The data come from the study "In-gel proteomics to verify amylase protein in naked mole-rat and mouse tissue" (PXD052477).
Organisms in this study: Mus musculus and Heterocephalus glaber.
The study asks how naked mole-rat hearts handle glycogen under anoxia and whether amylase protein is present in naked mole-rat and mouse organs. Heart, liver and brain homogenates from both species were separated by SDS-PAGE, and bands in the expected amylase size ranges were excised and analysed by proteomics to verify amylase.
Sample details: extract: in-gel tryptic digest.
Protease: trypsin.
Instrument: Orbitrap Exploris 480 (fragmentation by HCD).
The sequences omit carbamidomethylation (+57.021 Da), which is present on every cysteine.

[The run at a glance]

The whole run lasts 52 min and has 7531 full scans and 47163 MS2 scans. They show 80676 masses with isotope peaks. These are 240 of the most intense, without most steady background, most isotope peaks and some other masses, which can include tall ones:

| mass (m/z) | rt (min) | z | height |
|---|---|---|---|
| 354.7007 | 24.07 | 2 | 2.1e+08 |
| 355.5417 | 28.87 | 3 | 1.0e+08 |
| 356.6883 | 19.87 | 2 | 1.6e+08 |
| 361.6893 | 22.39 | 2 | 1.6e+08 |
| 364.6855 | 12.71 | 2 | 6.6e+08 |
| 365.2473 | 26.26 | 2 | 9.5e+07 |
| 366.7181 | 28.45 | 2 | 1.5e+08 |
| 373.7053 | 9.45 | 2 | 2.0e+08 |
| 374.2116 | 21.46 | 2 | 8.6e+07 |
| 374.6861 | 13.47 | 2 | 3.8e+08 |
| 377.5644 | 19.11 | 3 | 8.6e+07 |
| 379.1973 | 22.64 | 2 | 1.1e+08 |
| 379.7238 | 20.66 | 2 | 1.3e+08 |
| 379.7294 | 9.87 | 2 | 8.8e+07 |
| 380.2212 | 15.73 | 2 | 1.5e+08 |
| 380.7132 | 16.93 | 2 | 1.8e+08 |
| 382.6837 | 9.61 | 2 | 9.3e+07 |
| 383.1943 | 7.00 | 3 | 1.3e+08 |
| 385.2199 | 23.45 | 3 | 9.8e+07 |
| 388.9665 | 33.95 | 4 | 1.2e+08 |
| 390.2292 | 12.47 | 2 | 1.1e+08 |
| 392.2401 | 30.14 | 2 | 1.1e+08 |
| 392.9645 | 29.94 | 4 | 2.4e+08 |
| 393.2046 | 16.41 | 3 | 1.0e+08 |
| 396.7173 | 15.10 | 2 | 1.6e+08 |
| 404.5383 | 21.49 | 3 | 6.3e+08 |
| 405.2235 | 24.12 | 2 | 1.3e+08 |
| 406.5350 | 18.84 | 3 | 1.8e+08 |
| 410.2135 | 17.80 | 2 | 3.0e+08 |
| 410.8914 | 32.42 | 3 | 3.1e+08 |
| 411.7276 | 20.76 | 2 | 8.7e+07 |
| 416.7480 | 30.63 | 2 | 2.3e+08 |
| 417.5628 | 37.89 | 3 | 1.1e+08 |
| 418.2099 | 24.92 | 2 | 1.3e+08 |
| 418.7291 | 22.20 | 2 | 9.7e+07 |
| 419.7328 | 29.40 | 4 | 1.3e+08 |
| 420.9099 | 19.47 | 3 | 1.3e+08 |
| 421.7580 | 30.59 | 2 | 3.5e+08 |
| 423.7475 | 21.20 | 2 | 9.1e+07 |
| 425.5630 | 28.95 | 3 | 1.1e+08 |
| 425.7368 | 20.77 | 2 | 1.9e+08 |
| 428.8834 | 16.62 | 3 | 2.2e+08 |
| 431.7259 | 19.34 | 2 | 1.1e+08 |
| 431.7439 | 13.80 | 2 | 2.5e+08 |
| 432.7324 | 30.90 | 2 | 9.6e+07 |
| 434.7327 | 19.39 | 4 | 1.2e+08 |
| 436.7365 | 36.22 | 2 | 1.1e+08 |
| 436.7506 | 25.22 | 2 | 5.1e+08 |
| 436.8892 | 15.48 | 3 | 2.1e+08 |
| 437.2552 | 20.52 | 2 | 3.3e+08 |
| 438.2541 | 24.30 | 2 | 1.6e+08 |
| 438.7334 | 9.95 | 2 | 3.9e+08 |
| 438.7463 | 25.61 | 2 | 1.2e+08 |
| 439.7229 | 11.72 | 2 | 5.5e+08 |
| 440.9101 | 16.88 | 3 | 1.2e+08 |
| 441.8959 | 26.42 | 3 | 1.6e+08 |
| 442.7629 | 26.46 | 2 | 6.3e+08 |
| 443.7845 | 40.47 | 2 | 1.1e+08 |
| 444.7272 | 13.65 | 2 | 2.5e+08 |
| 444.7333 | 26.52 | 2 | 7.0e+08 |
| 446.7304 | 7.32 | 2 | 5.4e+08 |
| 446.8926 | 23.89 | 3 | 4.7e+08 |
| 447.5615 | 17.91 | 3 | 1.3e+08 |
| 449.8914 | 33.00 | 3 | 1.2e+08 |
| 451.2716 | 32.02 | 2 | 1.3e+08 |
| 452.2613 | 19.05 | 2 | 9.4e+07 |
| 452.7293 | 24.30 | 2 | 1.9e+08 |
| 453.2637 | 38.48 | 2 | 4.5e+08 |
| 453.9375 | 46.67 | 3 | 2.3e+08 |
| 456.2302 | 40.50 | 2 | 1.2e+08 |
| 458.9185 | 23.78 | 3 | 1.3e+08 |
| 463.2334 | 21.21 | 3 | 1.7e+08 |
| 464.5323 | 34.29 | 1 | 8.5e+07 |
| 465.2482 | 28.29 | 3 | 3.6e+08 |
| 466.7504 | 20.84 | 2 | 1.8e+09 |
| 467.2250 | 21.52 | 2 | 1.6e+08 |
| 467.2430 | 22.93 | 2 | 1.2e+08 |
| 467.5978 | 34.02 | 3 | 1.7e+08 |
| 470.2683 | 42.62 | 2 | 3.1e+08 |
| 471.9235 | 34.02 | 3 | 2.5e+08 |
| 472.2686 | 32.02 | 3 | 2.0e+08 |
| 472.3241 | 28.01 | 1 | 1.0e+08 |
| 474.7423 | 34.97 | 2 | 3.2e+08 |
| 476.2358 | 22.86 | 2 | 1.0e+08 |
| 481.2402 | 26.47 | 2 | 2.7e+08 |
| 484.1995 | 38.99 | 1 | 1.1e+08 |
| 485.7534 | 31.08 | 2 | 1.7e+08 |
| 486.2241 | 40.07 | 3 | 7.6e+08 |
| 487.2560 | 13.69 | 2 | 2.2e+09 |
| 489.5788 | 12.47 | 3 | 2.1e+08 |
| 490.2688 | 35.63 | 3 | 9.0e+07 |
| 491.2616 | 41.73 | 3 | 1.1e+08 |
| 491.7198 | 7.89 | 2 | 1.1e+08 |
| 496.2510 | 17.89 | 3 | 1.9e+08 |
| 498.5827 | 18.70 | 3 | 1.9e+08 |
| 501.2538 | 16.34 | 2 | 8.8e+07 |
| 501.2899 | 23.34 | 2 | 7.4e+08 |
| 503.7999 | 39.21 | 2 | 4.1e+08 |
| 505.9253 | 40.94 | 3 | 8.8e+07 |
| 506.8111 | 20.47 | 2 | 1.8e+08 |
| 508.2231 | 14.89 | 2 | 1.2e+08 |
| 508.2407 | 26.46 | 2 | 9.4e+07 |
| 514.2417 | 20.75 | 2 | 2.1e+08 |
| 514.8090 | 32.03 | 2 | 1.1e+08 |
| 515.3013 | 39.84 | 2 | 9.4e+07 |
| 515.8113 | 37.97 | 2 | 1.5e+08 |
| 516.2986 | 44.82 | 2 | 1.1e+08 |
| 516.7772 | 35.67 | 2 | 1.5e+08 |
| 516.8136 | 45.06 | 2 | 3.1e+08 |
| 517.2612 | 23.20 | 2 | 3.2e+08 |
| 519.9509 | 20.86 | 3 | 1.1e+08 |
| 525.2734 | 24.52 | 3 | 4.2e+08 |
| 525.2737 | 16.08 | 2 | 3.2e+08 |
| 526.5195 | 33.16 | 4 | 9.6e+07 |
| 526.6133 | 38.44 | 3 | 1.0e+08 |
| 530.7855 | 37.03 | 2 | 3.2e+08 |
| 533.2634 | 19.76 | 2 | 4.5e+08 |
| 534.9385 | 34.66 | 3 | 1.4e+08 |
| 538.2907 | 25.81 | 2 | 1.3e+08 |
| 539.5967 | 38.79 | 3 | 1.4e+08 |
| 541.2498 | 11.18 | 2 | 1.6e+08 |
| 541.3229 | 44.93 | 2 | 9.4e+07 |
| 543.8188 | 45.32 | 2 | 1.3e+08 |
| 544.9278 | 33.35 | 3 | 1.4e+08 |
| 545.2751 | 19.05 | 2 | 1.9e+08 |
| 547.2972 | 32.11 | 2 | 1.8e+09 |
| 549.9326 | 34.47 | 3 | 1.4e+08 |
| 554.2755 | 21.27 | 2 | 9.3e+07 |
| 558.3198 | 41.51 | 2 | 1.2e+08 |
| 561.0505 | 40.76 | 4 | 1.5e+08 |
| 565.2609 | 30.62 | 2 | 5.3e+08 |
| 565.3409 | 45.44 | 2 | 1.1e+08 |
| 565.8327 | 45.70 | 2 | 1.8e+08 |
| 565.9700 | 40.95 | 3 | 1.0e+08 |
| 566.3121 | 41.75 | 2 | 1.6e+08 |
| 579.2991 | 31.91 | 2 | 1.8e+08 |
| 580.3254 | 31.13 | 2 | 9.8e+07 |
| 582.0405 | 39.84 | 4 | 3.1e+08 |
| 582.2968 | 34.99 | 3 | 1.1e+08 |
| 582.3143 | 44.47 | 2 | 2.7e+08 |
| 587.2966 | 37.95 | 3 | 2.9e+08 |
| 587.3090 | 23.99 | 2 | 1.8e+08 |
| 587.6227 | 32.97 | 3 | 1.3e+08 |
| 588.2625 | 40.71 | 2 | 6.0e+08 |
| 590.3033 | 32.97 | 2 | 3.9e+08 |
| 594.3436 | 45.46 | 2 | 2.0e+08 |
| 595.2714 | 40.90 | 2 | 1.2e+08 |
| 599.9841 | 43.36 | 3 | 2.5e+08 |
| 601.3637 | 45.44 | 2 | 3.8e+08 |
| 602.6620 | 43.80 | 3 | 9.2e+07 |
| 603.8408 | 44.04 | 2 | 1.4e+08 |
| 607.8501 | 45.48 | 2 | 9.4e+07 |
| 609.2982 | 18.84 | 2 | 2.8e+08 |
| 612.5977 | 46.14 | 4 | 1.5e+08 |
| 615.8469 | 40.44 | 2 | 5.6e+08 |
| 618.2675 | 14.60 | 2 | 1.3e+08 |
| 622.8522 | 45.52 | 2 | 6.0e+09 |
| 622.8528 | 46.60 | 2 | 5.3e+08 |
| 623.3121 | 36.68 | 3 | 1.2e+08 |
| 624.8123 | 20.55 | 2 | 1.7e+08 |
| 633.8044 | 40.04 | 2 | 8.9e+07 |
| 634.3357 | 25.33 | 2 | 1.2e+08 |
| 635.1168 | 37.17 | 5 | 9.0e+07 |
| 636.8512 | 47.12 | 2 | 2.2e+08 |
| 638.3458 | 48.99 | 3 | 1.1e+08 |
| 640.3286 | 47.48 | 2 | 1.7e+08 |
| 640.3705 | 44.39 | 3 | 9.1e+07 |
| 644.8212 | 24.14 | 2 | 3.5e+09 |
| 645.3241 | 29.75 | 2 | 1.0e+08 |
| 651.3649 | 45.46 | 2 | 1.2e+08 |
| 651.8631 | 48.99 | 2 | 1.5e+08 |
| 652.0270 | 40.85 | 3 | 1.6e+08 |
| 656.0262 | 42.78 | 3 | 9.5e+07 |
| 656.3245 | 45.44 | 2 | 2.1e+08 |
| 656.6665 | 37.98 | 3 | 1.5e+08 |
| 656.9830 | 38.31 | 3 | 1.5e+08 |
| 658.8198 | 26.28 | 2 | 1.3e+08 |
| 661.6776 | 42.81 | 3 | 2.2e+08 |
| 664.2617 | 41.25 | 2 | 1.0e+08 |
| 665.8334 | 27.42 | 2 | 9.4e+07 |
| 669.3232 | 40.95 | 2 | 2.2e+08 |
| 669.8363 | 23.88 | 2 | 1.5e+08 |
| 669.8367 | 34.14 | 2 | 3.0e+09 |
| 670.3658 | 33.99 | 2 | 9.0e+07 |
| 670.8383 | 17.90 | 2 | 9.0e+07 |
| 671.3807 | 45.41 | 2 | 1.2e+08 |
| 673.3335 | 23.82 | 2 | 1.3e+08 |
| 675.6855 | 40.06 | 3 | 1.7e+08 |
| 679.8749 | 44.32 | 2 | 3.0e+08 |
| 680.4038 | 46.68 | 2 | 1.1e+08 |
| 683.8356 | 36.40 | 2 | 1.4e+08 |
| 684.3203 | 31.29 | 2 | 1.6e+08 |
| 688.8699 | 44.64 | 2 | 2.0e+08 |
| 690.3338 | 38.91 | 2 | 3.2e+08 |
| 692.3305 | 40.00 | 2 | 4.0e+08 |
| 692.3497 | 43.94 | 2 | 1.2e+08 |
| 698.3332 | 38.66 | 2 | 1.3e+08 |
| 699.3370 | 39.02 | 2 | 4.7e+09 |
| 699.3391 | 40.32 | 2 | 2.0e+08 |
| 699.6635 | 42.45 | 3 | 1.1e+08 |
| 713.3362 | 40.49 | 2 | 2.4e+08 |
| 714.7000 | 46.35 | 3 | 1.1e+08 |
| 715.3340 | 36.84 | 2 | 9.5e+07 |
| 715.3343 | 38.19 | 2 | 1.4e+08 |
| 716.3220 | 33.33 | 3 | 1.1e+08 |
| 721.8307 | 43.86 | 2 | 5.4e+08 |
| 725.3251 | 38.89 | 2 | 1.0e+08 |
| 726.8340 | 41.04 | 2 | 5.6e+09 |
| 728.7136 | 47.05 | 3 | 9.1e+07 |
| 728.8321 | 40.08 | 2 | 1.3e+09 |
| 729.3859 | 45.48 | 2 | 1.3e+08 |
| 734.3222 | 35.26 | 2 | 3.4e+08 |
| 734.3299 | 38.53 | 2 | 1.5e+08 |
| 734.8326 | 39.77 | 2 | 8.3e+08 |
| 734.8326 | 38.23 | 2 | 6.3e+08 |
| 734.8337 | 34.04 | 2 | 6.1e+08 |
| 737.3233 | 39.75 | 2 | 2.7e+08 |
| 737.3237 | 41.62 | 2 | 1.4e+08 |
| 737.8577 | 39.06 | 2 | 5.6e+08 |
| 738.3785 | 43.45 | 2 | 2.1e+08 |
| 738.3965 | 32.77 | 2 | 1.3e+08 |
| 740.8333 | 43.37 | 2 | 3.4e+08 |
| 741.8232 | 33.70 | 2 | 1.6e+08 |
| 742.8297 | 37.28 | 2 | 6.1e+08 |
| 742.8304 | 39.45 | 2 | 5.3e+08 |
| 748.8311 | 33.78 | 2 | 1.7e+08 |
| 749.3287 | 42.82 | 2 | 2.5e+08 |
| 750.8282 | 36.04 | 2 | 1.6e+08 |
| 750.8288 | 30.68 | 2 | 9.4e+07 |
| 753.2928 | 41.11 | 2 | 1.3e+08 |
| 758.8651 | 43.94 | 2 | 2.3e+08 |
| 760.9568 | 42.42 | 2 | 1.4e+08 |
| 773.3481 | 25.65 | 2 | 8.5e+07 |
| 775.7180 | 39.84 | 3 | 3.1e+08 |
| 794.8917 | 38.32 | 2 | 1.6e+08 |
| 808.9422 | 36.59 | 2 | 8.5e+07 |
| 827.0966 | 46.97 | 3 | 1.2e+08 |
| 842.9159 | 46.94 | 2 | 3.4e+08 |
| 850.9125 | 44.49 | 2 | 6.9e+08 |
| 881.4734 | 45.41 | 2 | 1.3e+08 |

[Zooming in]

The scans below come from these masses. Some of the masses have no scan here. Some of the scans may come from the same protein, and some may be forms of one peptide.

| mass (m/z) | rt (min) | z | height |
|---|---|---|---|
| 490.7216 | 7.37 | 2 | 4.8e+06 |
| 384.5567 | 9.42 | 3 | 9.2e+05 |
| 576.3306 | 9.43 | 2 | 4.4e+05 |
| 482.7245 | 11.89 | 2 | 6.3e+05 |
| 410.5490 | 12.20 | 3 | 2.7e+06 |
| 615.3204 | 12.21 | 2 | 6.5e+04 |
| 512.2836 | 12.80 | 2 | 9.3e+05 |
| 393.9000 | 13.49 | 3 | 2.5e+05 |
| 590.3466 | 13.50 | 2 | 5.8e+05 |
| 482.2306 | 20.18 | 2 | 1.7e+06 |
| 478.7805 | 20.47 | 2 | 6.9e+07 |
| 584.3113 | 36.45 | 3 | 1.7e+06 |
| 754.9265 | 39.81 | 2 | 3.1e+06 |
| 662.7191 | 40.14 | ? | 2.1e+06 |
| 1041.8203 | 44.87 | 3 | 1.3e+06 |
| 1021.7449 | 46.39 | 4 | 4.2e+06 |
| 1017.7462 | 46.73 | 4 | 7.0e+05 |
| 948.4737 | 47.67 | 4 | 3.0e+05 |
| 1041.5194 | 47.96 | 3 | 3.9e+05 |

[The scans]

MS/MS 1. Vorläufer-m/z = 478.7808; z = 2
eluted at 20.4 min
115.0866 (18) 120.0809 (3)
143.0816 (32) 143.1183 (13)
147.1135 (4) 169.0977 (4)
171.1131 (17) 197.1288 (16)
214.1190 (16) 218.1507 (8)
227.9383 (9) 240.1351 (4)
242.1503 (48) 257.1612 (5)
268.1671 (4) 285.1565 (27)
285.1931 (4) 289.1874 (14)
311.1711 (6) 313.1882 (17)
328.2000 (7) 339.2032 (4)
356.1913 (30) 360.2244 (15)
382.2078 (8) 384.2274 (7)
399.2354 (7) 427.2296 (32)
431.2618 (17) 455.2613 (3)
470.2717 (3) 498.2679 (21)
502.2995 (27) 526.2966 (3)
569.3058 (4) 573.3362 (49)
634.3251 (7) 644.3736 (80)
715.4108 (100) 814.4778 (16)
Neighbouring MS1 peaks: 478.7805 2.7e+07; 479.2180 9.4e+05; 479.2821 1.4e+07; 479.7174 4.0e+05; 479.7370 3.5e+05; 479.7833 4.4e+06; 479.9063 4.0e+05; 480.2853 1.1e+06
Likeliest peptide: AAVAAAAAAAAK
Match confidence: 0.99
Fragment ions:
115.0866 a2
143.0816 b2
143.1183 int AV-CO
147.1135 y1
171.1131 int AV
214.1190 int AAA
218.1507 y2
242.1503 b3
285.1565 int AAAA
285.1931 a4
289.1874 y3
313.1882 b4
360.2244 y4
384.2274 b5
431.2618 y5
455.2613 b6
470.2717 p-NH3²⁺
502.2995 y6
526.2966 b7
573.3362 y7
644.3736 y8
715.4108 y9
814.4778 y10

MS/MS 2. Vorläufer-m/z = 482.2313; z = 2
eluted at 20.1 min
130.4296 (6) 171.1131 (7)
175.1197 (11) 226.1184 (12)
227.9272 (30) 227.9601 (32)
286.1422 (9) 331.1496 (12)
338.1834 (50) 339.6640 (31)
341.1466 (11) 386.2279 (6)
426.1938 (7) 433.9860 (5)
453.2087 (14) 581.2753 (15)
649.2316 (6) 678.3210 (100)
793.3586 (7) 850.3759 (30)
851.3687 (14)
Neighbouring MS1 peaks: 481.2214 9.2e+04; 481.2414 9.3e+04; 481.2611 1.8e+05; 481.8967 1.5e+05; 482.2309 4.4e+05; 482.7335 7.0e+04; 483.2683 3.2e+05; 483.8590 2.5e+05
Likeliest peptide: LGDPQDYR
Match confidence: 0.99
Fragment ions:
171.1131 b2
175.1197 y1
226.1184 int PQ
286.1422 b3
331.1496 y5-NH3²⁺
338.1834 y2
339.6640 y5²⁺
341.1466 int DPQ
453.2087 y3
581.2753 y4
678.3210 y5
793.3586 y6
850.3759 y7

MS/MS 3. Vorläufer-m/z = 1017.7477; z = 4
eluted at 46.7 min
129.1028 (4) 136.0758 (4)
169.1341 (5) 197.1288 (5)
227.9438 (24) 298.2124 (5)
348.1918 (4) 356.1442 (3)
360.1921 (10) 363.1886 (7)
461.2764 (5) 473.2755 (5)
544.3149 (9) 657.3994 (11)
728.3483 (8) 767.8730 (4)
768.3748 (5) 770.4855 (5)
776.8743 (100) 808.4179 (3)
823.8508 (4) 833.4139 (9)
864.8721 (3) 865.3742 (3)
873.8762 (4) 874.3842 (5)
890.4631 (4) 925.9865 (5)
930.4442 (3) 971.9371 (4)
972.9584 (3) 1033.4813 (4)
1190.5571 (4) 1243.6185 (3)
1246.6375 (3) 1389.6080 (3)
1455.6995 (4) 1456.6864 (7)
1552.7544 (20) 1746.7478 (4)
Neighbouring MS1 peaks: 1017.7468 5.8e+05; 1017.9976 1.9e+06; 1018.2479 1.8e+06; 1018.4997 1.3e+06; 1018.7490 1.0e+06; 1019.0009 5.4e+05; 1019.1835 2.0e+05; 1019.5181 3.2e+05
Likeliest peptide: TDMGGPSATKSPEEGAETPVYLALLPPDSGGPHGQFISEK
Match confidence: 0.90
Fragment ions:
129.1028 y1-H2O
136.0758 imm Y
169.1341 int PV-CO
197.1288 int PV
298.2124 int LAL
348.1918 int YLA
356.1442 int PEE
360.1921 int PVY
363.1886 y3
461.2764 int YLAL
473.2755 int PVYL
544.3149 int PVYLA
657.3994 int PVYLAL
728.3483 y14²⁺
767.8730 y15-H2O²⁺
768.3748 y15-NH3²⁺
776.8743 y15²⁺
808.4179 y7
833.4139 y16²⁺
864.8721 b18-H2O²⁺
865.3742 b18-NH3²⁺
873.8762 b18²⁺
874.3842 b18²⁺ 13C
971.9371 b20²⁺
1033.4813 b11
1243.6185 y12
1455.6995 y14
1456.6864 b29²⁺
1552.7544 y15
1746.7478 b18

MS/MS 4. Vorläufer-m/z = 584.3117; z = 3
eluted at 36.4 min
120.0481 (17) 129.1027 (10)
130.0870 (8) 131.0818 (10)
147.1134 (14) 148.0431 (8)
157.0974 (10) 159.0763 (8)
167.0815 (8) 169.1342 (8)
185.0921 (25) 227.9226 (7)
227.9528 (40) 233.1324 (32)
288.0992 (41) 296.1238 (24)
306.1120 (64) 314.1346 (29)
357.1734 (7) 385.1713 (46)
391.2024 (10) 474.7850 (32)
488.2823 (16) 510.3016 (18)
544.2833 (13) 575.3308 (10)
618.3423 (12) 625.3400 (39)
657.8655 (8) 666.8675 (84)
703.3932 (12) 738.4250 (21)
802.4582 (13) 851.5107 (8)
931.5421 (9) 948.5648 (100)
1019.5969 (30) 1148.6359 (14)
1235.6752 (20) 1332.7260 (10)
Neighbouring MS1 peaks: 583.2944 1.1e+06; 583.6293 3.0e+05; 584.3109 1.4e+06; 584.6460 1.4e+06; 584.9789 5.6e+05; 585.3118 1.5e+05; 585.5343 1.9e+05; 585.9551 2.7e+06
Likeliest peptide: GTM(+15.99)IPSEAPLLHNQVK
Match confidence: 0.99
Fragment ions:
129.1027 y1-H2O
130.0870 y1-NH3
131.0818 a2
147.1134 y1
157.0974 int PS-CO
159.0763 b2
167.0815 int PS-H2O
185.0921 int PS
288.0992 b3-H2O
296.1238 int PSE-H2O
306.1120 b3
314.1346 int PSE
385.1713 int PSEA
474.7850 y8²⁺
488.2823 y4
510.3016 y9²⁺
575.3308 int PLLHN
618.3423 y11²⁺
625.3400 y5
657.8655 y12-H2O²⁺
666.8675 y12²⁺
703.3932 int PLLHNQ
738.4250 y6
851.5107 y7
931.5421 y8-NH3
948.5648 y8
1019.5969 y9
1148.6359 y10
1235.6752 y11
1332.7260 y12

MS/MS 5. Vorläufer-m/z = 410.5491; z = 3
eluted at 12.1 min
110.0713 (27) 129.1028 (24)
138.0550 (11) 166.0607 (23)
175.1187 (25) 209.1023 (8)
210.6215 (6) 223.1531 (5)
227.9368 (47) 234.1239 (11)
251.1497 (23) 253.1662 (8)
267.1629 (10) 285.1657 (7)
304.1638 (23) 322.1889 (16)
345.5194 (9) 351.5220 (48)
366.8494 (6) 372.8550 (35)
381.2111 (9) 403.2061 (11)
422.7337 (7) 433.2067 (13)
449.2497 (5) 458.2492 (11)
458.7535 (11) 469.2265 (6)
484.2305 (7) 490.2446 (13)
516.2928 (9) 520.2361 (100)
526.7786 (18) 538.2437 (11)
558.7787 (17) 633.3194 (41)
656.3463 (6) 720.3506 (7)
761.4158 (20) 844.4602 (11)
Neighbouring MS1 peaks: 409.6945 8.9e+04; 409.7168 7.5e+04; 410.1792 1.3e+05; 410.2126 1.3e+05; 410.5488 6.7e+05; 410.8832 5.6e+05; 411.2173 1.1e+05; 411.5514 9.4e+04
Likeliest peptide: IHAM(+15.99)KLSEER
Match confidence: 0.99
Fragment ions:
110.0713 imm H
175.1187 y1
209.1023 int HA
223.1531 a2
251.1497 b2
304.1638 y2
322.1889 b3
372.8550 y9³⁺
381.2111 y6²⁺
433.2067 y3
458.2492 y8-CH4SO²⁺
458.7535 y8-CH4SO²⁺ 13C
469.2265 b4
484.2305 int HAM(+15.99)K
490.2446 y8²⁺
520.2361 y4
526.7786 y9-CH4SO²⁺
558.7787 y9²⁺
633.3194 y5
761.4158 y6

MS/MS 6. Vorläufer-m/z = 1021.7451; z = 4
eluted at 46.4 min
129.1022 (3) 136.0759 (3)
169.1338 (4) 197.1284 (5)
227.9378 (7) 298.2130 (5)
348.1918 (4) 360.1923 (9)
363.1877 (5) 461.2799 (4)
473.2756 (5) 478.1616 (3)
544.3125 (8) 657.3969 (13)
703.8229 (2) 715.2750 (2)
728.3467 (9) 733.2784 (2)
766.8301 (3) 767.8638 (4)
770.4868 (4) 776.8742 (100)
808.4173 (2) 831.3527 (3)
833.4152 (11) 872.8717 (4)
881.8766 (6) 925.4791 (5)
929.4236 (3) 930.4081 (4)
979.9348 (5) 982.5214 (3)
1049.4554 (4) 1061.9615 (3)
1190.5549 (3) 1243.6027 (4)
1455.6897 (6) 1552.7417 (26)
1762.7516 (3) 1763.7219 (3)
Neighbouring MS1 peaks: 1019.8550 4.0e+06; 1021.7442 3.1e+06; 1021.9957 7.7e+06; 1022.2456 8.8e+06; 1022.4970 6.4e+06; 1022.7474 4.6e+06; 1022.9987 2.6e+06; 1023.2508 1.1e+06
Relative to scan 3, this peptide measures about 15.99 Da heavier. The peaks in common include scan 3's y3, y7, y12, y14, y14²⁺, y15, y15²⁺ and y16²⁺. Shifted by that mass, divided by the ion's charge: that scan's b11 to 1049.4554, b18 to 1762.7516, b18²⁺ to 881.8766, b20²⁺ to 979.9348.
Likeliest peptide: TDM(+15.99)GGPSATKSPEEGAETPVYLALLPPDSGGPHGQFISEK
Match confidence: 0.90
Fragment ions:
129.1022 y1-H2O
136.0759 imm Y
169.1338 int PV-CO
197.1284 int PV
298.2130 int LAL
348.1918 int YLA
360.1923 int PVY
363.1877 y3
461.2799 int YLAL
473.2756 int PVYL
478.1616 b5
544.3125 int PVYLA
657.3969 int PVYLAL
715.2750 b8-H2O
728.3467 y14²⁺
733.2784 b8
766.8301 b16²⁺
767.8638 y15-H2O²⁺
776.8742 y15²⁺
808.4173 y7
831.3527 b17²⁺
833.4152 y16²⁺
872.8717 b18-H2O²⁺
881.8766 b18²⁺
925.4791 y18²⁺
930.4081 b19²⁺
979.9348 b20²⁺
1049.4554 b11
1243.6027 y12
1455.6897 y14
1552.7417 y15
1762.7516 b18

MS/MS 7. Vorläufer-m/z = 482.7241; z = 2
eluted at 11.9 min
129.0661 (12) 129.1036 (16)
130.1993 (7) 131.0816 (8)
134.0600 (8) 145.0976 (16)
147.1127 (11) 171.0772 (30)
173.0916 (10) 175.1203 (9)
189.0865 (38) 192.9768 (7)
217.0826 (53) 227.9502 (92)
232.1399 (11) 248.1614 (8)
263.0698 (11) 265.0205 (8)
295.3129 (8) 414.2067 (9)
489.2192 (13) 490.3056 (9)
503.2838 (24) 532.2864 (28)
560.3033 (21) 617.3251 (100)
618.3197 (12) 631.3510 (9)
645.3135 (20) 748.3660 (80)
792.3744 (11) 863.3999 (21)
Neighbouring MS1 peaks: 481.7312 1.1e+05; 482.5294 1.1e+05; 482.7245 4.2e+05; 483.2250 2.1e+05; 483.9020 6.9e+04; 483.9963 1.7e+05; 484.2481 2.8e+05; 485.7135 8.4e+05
Likeliest peptide: TDMGGPSATK
Match confidence: 0.99
Fragment ions:
129.1036 y1-H2O
145.0976 int AT-CO
147.1127 y1
173.0916 int AT
189.0865 a2
217.0826 b2
248.1614 y2
503.2838 y5
560.3033 y6
617.3251 y7
748.3660 y8
863.3999 y9

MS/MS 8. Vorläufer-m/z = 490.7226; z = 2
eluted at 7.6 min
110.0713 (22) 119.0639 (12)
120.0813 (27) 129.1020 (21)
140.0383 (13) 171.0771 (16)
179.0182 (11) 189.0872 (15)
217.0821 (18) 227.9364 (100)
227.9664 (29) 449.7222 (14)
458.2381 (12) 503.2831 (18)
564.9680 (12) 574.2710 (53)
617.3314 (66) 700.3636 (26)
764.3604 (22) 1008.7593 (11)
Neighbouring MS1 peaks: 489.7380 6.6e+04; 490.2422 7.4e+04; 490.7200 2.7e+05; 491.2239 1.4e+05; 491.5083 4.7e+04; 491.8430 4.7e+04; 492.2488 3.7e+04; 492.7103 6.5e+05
Against scan 7, this peptide measures about 16.00 Da heavier. Shared peaks include that scan's b2, y5 and y7. Moved by the same mass: that scan's y8 to 764.3604.
Likeliest peptide: TDM(+15.99)GGPSATK
Match confidence: 0.90
Fragment ions:
129.1020 y1-H2O
189.0872 a2
217.0821 b2
503.2831 y5
617.3314 y7
700.3636 y8-CH4SO
764.3604 y8

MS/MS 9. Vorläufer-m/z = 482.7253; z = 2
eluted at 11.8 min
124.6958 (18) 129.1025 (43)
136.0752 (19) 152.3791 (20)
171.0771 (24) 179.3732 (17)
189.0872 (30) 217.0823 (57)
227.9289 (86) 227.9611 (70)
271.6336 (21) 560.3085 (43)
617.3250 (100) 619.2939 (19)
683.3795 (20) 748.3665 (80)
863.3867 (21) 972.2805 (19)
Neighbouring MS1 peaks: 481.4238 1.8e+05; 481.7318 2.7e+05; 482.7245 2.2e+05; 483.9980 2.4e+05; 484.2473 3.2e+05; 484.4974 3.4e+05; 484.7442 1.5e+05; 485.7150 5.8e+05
The same precursor as scan 7 and at about the same time. Recurring here: that scan's b2, y6, y7, y8 and y9.
Likeliest peptide: TDMGGPSATK
Match confidence: 0.90
Fragment ions:
129.1025 y1-H2O
189.0872 a2
217.0823 b2
560.3085 y6
617.3250 y7
748.3665 y8
863.3867 y9

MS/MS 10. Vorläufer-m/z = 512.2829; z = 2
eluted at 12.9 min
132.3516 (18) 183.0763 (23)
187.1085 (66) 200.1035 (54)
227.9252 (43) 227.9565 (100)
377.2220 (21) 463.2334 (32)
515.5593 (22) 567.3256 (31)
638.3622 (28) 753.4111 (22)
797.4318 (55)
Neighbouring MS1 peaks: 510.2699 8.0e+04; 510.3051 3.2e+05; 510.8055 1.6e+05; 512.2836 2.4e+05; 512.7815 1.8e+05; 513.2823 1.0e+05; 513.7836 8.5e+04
Likeliest peptide: AQAPAKAQAPA
Match confidence: 0.99
Fragment ions:
183.0763 b2-NH3
187.1085 y2
200.1035 b2
377.2220 y8²⁺
567.3256 b6
638.3622 b7

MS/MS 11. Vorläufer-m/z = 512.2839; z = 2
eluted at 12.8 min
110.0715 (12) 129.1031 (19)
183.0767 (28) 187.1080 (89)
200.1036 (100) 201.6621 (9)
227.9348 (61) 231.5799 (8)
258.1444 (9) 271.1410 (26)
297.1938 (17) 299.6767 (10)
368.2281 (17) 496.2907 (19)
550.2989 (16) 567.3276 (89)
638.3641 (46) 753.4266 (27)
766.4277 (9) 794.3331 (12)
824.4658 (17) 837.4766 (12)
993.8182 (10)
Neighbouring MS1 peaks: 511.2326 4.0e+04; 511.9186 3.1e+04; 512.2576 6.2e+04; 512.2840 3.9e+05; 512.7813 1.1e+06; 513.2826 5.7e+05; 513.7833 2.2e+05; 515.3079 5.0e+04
Same precursor as scan 10 and at about the same time. Shared peaks include that scan's b2, b6, b7 and y2.
Likeliest peptide: AQAPAKAQAPA
Match confidence: 0.95
Fragment ions:
183.0767 b2-NH3
187.1080 y2
200.1036 b2
258.1444 y3
271.1410 b3
297.1938 int PAK
368.2281 int APAK
496.2907 int PAKAQ
550.2989 b6-NH3
567.3276 b6
638.3641 b7
753.4266 y8
766.4277 b8
824.4658 y9

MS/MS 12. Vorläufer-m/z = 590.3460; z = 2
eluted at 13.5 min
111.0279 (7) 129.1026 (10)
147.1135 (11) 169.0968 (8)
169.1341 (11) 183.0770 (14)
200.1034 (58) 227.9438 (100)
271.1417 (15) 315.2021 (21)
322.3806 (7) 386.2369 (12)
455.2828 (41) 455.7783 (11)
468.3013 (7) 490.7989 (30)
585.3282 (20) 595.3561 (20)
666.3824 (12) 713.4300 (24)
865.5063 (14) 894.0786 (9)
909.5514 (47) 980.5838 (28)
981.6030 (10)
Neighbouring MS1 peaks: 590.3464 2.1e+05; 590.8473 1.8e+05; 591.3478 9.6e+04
Likeliest peptide: AQAPVKAQAPAK
Match confidence: 0.99
Fragment ions:
129.1026 y1-H2O
147.1135 y1
169.0968 int AP
183.0770 b2-NH3
200.1034 b2
271.1417 b3
315.2021 y3
386.2369 y4
455.2828 y9²⁺
490.7989 y10²⁺
585.3282 y6
595.3561 b6
666.3824 b7
713.4300 y7
909.5514 y9
980.5838 y10

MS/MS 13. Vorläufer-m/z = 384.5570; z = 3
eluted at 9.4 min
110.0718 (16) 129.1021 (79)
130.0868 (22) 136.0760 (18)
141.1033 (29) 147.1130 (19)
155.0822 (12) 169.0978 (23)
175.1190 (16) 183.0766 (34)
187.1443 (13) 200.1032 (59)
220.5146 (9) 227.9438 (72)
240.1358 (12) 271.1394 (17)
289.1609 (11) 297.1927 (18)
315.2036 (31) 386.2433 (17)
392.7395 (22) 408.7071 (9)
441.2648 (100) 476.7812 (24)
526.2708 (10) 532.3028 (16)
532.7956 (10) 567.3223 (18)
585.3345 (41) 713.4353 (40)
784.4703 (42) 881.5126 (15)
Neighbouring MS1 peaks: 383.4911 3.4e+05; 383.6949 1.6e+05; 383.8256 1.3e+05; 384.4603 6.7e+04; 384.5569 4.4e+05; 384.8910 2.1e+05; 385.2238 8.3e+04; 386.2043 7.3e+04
Relative to scan 11, this peptide measures about 128.10 Da heavier. Recurring here: scan 11's b2, b3 and b6. Moved by the same mass: scan 11's y2 to 315.2036 (y3 here), y3 to 386.2433 (y4 here), y8 to 881.5126 (y9 here).
Likeliest peptide: AQAPAKAQAPAK
Match confidence: 0.99
Fragment ions:
129.1021 y1-H2O
130.0868 y1-NH3
141.1033 int AP-CO
147.1130 y1
169.0978 int AP
183.0766 b2-NH3
200.1032 b2
240.1358 int APA
271.1394 b3
297.1927 y3-H2O
315.2036 y3
386.2433 y4
392.7395 y8²⁺
441.2648 y9²⁺
476.7812 y10²⁺
532.3028 y11-NH3²⁺
567.3223 b6
585.3345 y6
713.4353 y7
784.4703 y8
881.5126 y9

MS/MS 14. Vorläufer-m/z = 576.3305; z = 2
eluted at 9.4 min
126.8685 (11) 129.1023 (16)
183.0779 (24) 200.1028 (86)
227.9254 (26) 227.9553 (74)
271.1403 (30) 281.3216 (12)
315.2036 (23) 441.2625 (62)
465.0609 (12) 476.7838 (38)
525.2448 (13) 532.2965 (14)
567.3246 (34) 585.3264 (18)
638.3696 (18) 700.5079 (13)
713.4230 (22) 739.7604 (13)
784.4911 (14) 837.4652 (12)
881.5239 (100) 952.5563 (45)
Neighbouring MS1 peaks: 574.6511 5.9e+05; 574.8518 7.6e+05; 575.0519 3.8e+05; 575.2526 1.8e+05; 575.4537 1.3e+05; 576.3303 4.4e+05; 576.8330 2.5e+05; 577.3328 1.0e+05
Same neutral mass as scan 13, at another charge and at about the same time. Shared peaks include scan 13's b3, b6, y3, y6, y7, y9, y9²⁺ and y10²⁺.
Likeliest peptide: AQAPAKAQAPAK
Match confidence: 0.99
Fragment ions:
129.1023 y1-H2O
183.0779 b2-NH3
200.1028 b2
271.1403 b3
315.2036 y3
441.2625 y9²⁺
476.7838 y10²⁺
532.2965 y11-NH3²⁺
567.3246 b6
585.3264 y6
638.3696 b7
713.4230 y7
837.4652 b9
881.5239 y9
952.5563 y10

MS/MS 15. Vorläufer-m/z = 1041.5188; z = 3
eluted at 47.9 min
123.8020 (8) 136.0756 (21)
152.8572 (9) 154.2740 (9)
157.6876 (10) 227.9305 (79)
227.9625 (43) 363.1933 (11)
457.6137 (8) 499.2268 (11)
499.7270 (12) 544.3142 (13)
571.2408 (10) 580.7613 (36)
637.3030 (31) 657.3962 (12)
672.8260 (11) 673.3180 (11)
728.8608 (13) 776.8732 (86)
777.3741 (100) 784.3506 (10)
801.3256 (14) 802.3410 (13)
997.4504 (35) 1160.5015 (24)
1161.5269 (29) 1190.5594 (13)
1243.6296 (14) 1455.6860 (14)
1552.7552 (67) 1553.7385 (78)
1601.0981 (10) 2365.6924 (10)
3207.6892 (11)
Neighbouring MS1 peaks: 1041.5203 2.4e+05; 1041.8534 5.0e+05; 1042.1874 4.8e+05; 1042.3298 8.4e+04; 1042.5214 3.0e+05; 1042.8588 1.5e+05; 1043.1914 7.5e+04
Compared with scan 3, this peptide measures about 945.43 Da lighter. Recurring here: scan 3's y3, y12, y14, y15 and y15²⁺. Moved by the same mass: that scan's b18 to 801.3256 (b8 here).
Likeliest peptide: SPEEGAETPVYLALLPPDSGGPHGQFISEK
Match confidence: 0.85
Alternative assignments: PSEEGAETPVYLALLPPDSGGPHGQFISEK (0.05)
Two adjacent residues could be the other way round.
Fragment ions for the leading candidate:
136.0756 imm Y
363.1933 y3
544.3142 int PVYLA
571.2408 b6
657.3962 int PVYLAL
776.8732 y15²⁺
777.3741 y15²⁺ 13C
801.3256 b8
997.4504 b10
1160.5015 b11
1243.6296 y12
1455.6860 y14
1552.7552 y15

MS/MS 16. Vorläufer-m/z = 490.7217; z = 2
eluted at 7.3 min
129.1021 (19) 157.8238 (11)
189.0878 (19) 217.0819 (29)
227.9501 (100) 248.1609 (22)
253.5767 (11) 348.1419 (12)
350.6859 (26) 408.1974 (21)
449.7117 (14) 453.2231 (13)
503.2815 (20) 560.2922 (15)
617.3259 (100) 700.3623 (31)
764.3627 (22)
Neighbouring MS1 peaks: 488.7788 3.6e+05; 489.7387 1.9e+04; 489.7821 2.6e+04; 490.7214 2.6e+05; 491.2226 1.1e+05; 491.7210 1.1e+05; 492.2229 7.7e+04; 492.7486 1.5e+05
Same precursor as scan 8 and at about the same time. Shared peaks include scan 8's b2, y5, y7 and y8.
Likeliest peptide: TDM(+15.99)GGPSATK
Match confidence: 0.90
Fragment ions:
129.1021 y1-H2O
189.0878 a2
217.0819 b2
248.1609 y2
503.2815 y5
617.3259 y7
700.3623 y8-CH4SO
764.3627 y8

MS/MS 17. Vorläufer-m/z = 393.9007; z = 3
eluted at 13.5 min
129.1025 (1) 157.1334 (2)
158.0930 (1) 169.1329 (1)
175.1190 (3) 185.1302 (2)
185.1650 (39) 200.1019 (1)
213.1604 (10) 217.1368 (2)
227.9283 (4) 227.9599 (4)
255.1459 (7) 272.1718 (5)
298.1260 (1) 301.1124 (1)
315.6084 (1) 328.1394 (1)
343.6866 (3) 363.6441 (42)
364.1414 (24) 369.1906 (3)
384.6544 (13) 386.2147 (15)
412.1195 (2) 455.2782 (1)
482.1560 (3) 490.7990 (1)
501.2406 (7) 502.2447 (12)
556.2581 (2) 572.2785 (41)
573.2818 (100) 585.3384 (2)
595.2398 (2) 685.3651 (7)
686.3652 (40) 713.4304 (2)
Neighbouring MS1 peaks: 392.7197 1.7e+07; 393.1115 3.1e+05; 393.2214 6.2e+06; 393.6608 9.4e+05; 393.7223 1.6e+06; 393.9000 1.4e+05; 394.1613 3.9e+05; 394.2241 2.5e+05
The same neutral mass as scan 12, at another charge and at about the same time. Shared peaks include that scan's b2, y6, y7, y9²⁺ and y10²⁺.
Likeliest peptide: AQAPVKAQAPAK
Match confidence: 0.90
Fragment ions:
129.1025 y1-H2O
200.1019 b2
455.2782 y9²⁺
490.7990 y10²⁺
585.3384 y6
713.4304 y7
Probably mixed in: VLADNPR [z=2] - y1 175.1190, b2 213.1604, y2 272.1718, y3 386.2147, y4 501.2406, y5 572.2785, y6 685.3651

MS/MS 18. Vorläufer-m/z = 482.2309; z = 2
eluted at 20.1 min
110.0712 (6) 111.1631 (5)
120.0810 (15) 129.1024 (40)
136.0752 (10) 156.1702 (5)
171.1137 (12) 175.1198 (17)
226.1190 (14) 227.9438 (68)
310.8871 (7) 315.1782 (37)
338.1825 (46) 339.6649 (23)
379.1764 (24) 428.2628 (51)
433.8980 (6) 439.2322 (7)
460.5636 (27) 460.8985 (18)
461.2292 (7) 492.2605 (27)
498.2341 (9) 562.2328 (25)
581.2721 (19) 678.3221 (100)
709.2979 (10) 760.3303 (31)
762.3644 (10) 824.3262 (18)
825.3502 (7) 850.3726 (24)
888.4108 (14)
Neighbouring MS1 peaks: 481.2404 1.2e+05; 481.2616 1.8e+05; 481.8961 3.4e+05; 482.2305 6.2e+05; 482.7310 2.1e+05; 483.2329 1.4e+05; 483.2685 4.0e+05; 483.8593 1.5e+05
Same precursor as scan 2 and at about the same time. Shared peaks include scan 2's b2, y1, y2, y4, y5, y5²⁺ and y7.
Likeliest peptide: LGDPQDYR
Match confidence: 0.99
Fragment ions:
136.0752 imm Y
171.1137 b2
175.1198 y1
338.1825 y2
339.6649 y5²⁺
581.2721 y4
678.3221 y5
850.3726 y7
Probably mixed in: M(+15.99)REEFDKIGM(+15.99)R [z=3] - y3 379.1764, y4 492.2605, b4 562.2328, b5 709.2979, b6 824.3262

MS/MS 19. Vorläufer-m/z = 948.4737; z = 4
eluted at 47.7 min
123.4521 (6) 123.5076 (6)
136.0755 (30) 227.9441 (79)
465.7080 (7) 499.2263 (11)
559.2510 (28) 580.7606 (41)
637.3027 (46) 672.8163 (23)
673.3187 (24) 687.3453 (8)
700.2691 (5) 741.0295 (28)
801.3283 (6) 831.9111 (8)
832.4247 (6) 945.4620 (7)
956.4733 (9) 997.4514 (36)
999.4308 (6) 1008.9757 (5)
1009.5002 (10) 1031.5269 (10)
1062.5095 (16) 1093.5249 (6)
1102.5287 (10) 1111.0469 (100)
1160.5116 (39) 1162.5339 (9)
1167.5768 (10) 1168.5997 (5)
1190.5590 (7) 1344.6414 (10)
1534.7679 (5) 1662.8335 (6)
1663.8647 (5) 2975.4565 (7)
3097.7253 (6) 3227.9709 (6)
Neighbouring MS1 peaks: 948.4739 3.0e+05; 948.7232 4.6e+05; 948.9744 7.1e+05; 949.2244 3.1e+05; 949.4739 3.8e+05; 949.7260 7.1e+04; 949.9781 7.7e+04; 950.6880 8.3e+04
Relative to scan 15, the neutral mass is about 668.33 Da heavier. Recurring here: scan 15's b8, b10 and b11. Moved by the same mass, divided by the ion's charge: scan 15's y3 to 1031.5269 (y8 here), y15²⁺ to 1111.0469 (y20²⁺ here).
Likeliest peptide: SPEEGAETPVYLALLPPDSGGPHGQFISEKKPEQW
Match confidence: 0.90
Fragment ions:
136.0755 imm Y
559.2510 y4
687.3453 y5
700.2691 b7
741.0295 y20³⁺
801.3283 b8
956.4733 y17²⁺
997.4514 b10
1031.5269 y8
1062.5095 y19²⁺
1102.5287 y20-NH3²⁺
1111.0469 y20²⁺
1160.5116 b11
1167.5768 y21²⁺
1344.6414 b13

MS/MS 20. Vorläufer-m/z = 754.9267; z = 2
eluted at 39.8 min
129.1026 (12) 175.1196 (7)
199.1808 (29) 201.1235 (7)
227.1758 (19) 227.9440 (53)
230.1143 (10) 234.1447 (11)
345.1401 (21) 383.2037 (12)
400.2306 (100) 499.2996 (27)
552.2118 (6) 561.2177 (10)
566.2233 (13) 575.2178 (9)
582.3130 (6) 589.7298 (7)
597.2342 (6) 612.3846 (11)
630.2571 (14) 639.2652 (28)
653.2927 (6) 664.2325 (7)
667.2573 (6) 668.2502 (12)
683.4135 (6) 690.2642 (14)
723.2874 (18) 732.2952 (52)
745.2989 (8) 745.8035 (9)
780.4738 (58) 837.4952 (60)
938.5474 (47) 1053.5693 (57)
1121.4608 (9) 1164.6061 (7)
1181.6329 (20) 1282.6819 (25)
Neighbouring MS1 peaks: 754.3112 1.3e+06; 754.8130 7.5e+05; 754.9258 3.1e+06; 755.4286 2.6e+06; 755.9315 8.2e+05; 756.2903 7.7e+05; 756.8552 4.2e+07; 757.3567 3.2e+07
Likeliest peptide: LLTQDTGPALVPGAR
Match confidence: 0.99
Fragment ions:
175.1196 y1
199.1808 a2
227.1758 b2
230.1143 int TQ
345.1401 int TQD
383.2037 y4-NH3
400.2306 y4
499.2996 y5
582.3130 y12-H2O²⁺
612.3846 y6
780.4738 y8
837.4952 y9
938.5474 y10
1053.5693 y11
1164.6061 y12-NH3
1181.6329 y12
1282.6819 y13

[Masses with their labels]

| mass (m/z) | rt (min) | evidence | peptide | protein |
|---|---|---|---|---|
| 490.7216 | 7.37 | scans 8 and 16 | TDM(+15.99)GGPSATK | Carbonyl reductase (NADPH) (A0AAX6P322) |
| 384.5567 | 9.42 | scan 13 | AQAPAKAQAPAK | Large ribosomal subunit protein eL29 (G5AXN2) |
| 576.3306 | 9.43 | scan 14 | AQAPAKAQAPAK | Large ribosomal subunit protein eL29 (G5AXN2) |
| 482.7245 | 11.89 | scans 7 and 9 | TDMGGPSATK | Carbonyl reductase (NADPH) (A0AAX6P322) |
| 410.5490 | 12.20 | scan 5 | IHAM(+15.99)KLSEER | Carbonyl reductase (NADPH) (A0AAX6P322) |
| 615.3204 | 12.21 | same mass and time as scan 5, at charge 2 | IHAM(+15.99)KLSEER | Carbonyl reductase (NADPH) (A0AAX6P322) |
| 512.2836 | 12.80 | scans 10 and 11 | AQAPAKAQAPA | Large ribosomal subunit protein eL29 (G5AXN2) |
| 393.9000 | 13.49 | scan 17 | AQAPVKAQAPAK | Large ribosomal subunit protein eL29 (G5AXN2) |
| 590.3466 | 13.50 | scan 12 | AQAPVKAQAPAK | Large ribosomal subunit protein eL29 (G5AXN2) |
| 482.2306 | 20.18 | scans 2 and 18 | LGDPQDYR | Iba57 |
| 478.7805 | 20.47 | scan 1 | AAVAAAAAAAAK | RPL14 |
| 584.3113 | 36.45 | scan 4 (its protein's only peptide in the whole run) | GTM(+15.99)IPSEAPLLHNQVK | Large ribosomal subunit protein uL24m (G5AR78) (rests on one peptide) |
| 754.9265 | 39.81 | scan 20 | LLTQDTGPALVPGAR | Iba57 |
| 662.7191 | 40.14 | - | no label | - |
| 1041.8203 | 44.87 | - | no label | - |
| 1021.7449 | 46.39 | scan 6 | TDM(+15.99)GGPSATKSPEEGAETPVYLALLPPDSGGPHGQFISEK | Carbonyl reductase (NADPH) (A0AAX6P322) |
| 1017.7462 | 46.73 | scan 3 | TDMGGPSATKSPEEGAETPVYLALLPPDSGGPHGQFISEK | Carbonyl reductase (NADPH) (A0AAX6P322) |
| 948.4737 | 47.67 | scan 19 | SPEEGAETPVYLALLPPDSGGPHGQFISEKKPEQW | Carbonyl reductase (NADPH) (A0AAX6P322) |
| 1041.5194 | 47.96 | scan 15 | SPEEGAETPVYLALLPPDSGGPHGQFISEK | Carbonyl reductase (NADPH) (A0AAX6P322) |

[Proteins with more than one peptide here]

- Scans 2, 18 and 20: 2 peptides of Iron-sulfur cluster assembly factor IBA57, mitochondrial (Iba57, A0AAX6QI66, Heterocephalus glaber). These scans cover residues 199-221 of its 357 residues.
- Scans 3, 5, 6, 7, 8, 9, 15, 16 and 19: 5 peptides of Carbonyl reductase (NADPH) (LOC101707305, A0AAX6P322, Heterocephalus glaber). These scans cover residues 206-215 and 232-276 of its 276 residues.
- Scans 10, 11, 12, 13, 14 and 17: 3 peptides of Large ribosomal subunit protein eL29 (GW7_07753, G5AXN2, Heterocephalus glaber). These scans cover residues 177-194 of its 233 residues.